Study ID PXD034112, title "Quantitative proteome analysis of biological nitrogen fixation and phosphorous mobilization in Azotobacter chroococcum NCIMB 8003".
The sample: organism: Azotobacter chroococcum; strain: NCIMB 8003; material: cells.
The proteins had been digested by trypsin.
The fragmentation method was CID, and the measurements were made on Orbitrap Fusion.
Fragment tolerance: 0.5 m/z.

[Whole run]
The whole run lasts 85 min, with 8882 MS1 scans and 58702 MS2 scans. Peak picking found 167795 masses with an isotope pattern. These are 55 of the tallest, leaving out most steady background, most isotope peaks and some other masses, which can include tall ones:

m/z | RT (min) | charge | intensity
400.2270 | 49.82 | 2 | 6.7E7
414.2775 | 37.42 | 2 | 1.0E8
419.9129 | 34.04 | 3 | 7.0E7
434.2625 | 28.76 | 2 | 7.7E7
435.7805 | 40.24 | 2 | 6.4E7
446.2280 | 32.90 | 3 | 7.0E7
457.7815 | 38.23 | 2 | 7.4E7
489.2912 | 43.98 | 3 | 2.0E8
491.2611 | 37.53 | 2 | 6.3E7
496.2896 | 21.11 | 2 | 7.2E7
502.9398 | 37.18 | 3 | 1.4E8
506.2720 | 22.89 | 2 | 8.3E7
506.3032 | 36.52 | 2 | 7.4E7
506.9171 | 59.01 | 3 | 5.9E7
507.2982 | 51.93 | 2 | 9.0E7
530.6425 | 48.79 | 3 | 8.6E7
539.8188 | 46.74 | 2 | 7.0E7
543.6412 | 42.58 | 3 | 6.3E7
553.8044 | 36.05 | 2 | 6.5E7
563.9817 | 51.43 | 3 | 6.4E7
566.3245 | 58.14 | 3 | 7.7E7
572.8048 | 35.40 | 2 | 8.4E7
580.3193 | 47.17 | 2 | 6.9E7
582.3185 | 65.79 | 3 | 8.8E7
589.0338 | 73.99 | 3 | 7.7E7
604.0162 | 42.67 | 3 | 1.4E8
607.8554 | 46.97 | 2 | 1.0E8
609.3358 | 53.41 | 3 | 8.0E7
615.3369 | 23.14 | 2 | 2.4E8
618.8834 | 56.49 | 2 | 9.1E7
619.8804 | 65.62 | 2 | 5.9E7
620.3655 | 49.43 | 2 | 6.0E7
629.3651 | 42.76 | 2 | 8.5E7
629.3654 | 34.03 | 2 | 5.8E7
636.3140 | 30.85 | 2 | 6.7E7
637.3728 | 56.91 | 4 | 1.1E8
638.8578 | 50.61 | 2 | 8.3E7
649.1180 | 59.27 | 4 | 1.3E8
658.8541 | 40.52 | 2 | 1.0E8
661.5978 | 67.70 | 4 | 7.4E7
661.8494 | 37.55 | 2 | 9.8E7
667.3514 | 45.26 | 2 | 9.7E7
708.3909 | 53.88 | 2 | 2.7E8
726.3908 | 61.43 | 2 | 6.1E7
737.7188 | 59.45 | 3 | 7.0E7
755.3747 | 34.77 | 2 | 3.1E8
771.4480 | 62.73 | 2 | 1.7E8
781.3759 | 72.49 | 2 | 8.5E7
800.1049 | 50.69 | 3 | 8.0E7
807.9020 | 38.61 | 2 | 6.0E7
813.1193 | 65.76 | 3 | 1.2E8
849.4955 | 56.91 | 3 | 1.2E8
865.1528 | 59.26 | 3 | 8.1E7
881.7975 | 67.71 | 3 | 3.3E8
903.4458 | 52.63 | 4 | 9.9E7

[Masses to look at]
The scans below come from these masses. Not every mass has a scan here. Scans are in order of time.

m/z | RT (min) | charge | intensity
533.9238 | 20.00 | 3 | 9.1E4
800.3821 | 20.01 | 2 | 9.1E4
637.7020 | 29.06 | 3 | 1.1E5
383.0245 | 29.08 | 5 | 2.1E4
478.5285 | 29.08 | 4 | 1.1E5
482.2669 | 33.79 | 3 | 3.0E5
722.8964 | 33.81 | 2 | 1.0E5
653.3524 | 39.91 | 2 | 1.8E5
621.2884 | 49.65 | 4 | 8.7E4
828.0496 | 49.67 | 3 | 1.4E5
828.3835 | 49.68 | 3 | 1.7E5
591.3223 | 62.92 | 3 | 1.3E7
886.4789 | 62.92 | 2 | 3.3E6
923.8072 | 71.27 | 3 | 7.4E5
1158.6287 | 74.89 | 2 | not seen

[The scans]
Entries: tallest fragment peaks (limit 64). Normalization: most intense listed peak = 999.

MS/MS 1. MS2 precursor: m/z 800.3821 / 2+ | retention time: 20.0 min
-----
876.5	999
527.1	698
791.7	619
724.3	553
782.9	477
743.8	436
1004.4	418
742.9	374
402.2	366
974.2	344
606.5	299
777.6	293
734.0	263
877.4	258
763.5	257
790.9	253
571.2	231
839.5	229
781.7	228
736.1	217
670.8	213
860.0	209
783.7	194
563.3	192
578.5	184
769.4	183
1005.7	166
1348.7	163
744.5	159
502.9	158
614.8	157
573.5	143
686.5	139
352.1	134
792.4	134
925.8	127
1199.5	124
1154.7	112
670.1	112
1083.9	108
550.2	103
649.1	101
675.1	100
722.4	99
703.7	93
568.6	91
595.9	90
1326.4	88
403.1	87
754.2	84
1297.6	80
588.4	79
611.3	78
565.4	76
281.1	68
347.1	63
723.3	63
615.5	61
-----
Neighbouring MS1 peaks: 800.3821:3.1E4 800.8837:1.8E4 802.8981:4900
Leading candidate: LEESHQNSSADQVR (0.99)
What each peak is:
876.5,y8
791.7,parent-H2O^2+
724.3,b6
743.8,y13^2+
1004.4,y9
402.2,y3
877.4,y8 isotope
571.2,y5-NH3 or y10^2+
502.9,y9^2+
614.8,y11^2+
675.1,y6
1326.4,b12
403.1,y3 isotope
588.4,y5

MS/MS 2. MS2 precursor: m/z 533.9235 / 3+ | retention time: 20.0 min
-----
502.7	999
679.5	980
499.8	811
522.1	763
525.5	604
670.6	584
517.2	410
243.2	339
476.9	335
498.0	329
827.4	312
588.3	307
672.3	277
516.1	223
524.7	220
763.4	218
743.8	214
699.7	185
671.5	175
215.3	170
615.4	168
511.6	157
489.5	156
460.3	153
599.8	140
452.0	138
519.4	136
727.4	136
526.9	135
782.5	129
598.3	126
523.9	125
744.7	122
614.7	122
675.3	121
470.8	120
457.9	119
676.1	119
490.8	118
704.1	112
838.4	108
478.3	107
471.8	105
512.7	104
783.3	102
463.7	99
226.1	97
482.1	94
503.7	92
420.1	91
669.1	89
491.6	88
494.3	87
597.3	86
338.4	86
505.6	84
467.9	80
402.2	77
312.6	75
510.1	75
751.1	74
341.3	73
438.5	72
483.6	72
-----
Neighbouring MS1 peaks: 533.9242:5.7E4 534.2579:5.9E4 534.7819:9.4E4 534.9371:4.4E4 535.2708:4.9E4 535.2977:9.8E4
Same neutral mass as scan 1, at another charge and at about the same time. Recurring here: scan 1's y3, y5, y6, y9^2+, y11^2+ and y13^2+.
Leading candidate: LEESHQNSSADQVR (0.99)
What each peak is:
502.7,y9^2+
679.5,y12^2+
517.2,y4
243.2,b2
588.3,y5
743.8,y13^2+
599.8,b11^2+
614.7,y11^2+
675.3,y6
838.4,b7
402.2,y3
438.5,y8^2+

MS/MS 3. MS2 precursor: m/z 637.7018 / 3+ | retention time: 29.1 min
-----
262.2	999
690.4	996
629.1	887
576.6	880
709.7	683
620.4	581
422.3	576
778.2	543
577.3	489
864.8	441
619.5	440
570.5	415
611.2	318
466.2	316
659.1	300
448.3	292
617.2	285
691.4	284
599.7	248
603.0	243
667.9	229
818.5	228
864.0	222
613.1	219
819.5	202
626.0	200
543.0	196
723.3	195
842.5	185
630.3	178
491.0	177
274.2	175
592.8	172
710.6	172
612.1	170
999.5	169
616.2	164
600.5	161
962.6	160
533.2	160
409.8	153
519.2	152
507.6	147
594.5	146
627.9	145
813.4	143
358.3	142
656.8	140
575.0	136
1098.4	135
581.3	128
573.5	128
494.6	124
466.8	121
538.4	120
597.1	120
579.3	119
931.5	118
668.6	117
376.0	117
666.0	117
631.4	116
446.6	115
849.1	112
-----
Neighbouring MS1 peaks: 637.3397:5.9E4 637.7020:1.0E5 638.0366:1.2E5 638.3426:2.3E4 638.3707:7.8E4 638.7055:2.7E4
Leading candidate: LATAHSAAKEIKLETATR (0.99)
What each peak is:
690.4,y6
576.6,y16^3+
709.7,y13^2+
778.2,y14^2+
577.3,y5
611.2,b12^2+
466.2,y8^2+ or a5
659.1,b13-H2O^2+
448.3,y4
691.4,y6 isotope
667.9,b13^2+
818.5,y7 or b16^2+
864.0,y16^2+
491.0,b10^2+
409.8,y7^2+
519.2,y14^3+
813.4,y15^2+
581.3,b6
931.5,y8
666.0,y12^2+

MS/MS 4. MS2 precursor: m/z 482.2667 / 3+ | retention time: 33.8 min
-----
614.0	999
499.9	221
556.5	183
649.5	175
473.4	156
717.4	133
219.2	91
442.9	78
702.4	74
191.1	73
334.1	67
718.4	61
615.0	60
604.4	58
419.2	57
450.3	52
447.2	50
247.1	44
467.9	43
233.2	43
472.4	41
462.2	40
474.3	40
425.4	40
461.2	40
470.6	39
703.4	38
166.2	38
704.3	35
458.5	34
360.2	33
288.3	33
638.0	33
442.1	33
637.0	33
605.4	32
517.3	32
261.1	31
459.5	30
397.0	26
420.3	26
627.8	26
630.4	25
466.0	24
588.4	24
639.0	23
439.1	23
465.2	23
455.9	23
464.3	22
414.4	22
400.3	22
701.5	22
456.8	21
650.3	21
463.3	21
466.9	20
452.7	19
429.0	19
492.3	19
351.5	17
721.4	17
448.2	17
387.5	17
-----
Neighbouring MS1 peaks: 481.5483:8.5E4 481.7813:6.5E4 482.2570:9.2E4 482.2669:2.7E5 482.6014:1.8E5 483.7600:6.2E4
Leading candidate: FADINGQPVATRR (0.95)
What each peak is:
614.0,y11^2+
499.9,y9^2+
556.5,y10^2+
649.5,y12^2+
219.2,b2
334.1,b3
447.2,b4
448.2,b4 isotope

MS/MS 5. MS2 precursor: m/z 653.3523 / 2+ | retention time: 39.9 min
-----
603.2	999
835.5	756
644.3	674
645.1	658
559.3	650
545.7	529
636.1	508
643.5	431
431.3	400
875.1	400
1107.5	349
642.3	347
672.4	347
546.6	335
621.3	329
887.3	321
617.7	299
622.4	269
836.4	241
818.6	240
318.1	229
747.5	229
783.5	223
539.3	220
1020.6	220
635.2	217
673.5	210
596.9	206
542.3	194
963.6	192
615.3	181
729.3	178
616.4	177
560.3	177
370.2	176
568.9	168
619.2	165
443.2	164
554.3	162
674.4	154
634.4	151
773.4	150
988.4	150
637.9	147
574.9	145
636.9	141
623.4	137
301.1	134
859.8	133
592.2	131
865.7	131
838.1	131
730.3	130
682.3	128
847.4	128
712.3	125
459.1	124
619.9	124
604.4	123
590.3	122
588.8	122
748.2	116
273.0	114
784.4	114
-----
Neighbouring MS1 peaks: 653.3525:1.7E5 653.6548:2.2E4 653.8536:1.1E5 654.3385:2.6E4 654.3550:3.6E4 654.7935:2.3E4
Leading candidate: TPSGQYIQLNGK (0.99)
What each peak is:
603.2,y11^2+
835.5,y7
644.3,parent-H2O^2+
559.3,y5
431.3,y4
1107.5,y10
672.4,y6
836.4,y7 isotope
318.1,y3
747.5,b7
1020.6,y9
542.3,y5-NH3
963.6,y8
729.3,b7-H2O
560.3,y5 isotope
443.2,a5
554.3,y10^2+
634.4,b6
988.4,b9
301.1,y3-NH3

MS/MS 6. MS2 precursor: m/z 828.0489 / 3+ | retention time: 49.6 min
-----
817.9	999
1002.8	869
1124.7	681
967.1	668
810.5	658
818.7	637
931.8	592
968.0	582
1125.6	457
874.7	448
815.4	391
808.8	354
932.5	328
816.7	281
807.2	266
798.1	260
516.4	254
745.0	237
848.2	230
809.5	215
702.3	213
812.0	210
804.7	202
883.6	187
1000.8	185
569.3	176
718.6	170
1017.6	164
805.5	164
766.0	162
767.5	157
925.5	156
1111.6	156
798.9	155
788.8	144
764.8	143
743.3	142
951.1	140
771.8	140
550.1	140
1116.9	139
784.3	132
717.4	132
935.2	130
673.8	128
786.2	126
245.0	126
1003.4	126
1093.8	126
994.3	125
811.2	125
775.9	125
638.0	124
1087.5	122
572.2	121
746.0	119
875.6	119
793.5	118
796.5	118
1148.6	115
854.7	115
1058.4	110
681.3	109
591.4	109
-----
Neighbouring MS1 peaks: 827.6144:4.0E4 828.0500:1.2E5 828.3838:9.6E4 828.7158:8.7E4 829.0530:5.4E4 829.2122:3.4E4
Leading candidate: SFDEAANLPFDDEPESGKRDDK (0.90)
What each peak is:
817.9,y14^2+
1002.8,y18^2+
1124.7,y20^2+
967.1,y17^2+
931.8,y16^2+
874.7,y15^2+
848.2,b8
718.6,y6
766.0,b14-H2O^2+
550.1,b5
717.4,b7-H2O or b13-H2O^2+

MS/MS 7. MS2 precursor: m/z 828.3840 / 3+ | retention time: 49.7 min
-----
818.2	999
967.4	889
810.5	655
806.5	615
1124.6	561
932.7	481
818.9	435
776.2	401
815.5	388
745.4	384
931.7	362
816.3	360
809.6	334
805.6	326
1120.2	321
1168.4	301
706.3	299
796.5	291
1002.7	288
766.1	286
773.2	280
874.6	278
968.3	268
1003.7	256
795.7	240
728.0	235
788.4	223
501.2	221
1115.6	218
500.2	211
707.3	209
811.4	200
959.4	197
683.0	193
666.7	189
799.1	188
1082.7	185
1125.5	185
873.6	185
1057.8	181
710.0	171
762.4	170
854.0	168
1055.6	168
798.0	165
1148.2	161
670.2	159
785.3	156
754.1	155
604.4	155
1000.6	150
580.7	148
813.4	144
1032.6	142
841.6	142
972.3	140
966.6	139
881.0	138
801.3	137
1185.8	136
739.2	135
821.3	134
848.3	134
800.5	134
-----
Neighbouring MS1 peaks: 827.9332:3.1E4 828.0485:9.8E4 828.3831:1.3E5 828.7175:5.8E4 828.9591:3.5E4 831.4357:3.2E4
Leading candidate: SFDEAANLPFDDEPESGKRDDK selected as M+1 (0.90)
What each peak is:
818.2,y14^2+
967.4,y17^2+
1124.6,y20^2+
931.7,y16^2+
805.6,y7
1168.4,b21^2+
1002.7,y18^2+
874.6,y15^2+
788.4,y7-NH3
604.4,b11^2+
848.3,b8

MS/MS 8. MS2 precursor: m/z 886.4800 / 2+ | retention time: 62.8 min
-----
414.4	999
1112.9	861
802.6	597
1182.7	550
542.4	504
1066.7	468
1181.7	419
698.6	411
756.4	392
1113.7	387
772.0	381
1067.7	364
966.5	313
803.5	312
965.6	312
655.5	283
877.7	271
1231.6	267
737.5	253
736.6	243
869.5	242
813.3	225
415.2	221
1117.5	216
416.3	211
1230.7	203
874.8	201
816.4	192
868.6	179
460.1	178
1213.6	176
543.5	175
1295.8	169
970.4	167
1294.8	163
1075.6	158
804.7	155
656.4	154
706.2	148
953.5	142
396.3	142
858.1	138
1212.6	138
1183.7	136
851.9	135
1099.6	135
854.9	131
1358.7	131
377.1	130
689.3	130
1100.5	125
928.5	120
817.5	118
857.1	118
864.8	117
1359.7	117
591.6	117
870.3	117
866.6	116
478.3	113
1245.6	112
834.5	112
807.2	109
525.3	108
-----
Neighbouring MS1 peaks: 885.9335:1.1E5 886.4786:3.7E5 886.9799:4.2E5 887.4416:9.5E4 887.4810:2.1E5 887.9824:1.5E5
Leading candidate: FNDTLDTYFLKPVAK (0.99)
What each peak is:
414.4,y4
802.6,y7
542.4,y5
1066.7,y9
1181.7,y10
698.6,y12^2+
1067.7,y9 isotope
803.5,y7 isotope
965.6,y8
655.5,y6
877.7,parent-H2O^2+
415.2,y4 isotope
1117.5,b9
1230.7,b10
460.1,b4-H2O
1213.6,b10-NH3
543.5,y5 isotope
970.4,b8
1294.8,y11
656.4,y6 isotope
706.2,b6
953.5,b8-NH3
396.3,y4-H2O
1212.6,b10-H2O
1358.7,b11
377.1,b3
689.3,b6-NH3
1359.7,b11 isotope
591.6,y10^2+
478.3,b4

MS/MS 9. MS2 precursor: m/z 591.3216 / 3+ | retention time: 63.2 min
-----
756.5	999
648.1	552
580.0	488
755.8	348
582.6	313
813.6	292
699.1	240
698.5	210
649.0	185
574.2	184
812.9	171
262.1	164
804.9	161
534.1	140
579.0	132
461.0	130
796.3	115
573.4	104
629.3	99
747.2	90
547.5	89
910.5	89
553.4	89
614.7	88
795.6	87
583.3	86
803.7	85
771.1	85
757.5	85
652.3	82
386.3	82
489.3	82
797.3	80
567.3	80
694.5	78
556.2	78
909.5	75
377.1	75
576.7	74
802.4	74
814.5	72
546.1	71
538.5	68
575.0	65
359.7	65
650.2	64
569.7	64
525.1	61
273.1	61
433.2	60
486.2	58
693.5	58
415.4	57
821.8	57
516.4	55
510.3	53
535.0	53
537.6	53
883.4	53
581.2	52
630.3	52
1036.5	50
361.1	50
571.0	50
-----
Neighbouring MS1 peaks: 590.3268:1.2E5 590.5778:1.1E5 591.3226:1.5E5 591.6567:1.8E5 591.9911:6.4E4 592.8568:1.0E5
The same neutral mass as scan 8, at another charge and at about the same time. Shared peaks include scan 8's b3, y7 and y12^2+.
Leading candidate: FNDTLDTYFLKPVAK (0.99)
What each peak is:
648.1,y11^2+
755.8,y13^2+
582.6,y10-H2O^2+
813.6,b14^2+
698.5,y12^2+
574.2,b5-NH3
812.9,y14^2+
262.1,b2
534.1,y9^2+
573.4,b5-H2O
377.1,b3
802.4,y7
575.0,b5-NH3 isotope

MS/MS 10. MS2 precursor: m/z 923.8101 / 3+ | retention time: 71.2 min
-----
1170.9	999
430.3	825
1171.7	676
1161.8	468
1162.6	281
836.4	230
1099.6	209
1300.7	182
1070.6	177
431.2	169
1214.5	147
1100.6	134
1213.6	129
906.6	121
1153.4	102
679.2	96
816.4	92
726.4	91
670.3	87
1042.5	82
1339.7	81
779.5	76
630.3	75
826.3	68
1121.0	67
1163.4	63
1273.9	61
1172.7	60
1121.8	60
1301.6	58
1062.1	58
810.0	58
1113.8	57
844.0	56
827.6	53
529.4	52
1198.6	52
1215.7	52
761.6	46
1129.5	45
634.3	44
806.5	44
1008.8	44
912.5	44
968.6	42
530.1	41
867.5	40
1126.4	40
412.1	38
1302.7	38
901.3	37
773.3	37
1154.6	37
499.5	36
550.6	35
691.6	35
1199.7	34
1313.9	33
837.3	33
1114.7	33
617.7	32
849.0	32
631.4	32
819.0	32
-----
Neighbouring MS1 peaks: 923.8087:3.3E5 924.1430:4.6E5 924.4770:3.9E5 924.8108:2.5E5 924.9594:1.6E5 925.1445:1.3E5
Leading candidate: AQEDKSNAGALIASLSNPWGETVPADK (0.99)
What each peak is:
1170.9,b23^2+
430.3,y4
1161.8,b23-H2O^2+
836.4,b17^2+
1099.6,y10
1300.7,y12
1070.6,b21^2+
431.2,y4 isotope
1100.6,y10 isotope
1213.6,y11
679.2,b14^2+
816.4,y8
726.4,b15-H2O^2+
670.3,b14-H2O^2+ or b14-NH3^2+
1121.0,b22^2+
1301.6,y12 isotope
529.4,y5
1198.6,b12
773.3,b7
1199.7,b12 isotope

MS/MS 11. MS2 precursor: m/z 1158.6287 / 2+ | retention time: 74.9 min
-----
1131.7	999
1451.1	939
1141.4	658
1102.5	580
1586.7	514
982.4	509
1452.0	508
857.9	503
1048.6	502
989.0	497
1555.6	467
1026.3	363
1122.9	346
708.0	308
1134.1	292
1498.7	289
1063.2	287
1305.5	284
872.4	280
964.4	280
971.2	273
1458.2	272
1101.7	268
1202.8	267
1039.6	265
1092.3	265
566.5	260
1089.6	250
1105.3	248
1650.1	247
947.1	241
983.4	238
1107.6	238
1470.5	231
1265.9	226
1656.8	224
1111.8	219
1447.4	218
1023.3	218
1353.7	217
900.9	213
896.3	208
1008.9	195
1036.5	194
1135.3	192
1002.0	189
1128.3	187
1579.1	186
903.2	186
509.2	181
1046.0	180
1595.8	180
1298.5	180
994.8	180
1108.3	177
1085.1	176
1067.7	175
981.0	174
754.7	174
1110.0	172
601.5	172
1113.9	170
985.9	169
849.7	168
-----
Leading candidate: none found

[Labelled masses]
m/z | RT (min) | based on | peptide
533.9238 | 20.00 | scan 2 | LEESHQNSSADQVR
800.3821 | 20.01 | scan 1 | LEESHQNSSADQVR
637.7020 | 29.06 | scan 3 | LATAHSAAKEIKLETATR
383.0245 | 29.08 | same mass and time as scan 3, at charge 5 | LATAHSAAKEIKLETATR
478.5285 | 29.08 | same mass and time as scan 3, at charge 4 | LATAHSAAKEIKLETATR
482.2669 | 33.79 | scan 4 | FADINGQPVATRR
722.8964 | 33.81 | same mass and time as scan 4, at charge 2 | FADINGQPVATRR
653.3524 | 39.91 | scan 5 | TPSGQYIQLNGK
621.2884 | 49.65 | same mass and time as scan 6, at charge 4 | SFDEAANLPFDDEPESGKRDDK
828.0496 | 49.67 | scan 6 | SFDEAANLPFDDEPESGKRDDK
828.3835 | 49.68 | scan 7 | SFDEAANLPFDDEPESGKRDDK selected as M+1
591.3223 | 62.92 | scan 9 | FNDTLDTYFLKPVAK
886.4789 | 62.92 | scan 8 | FNDTLDTYFLKPVAK
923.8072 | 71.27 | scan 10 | AQEDKSNAGALIASLSNPWGETVPADK
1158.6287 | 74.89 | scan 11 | not assigned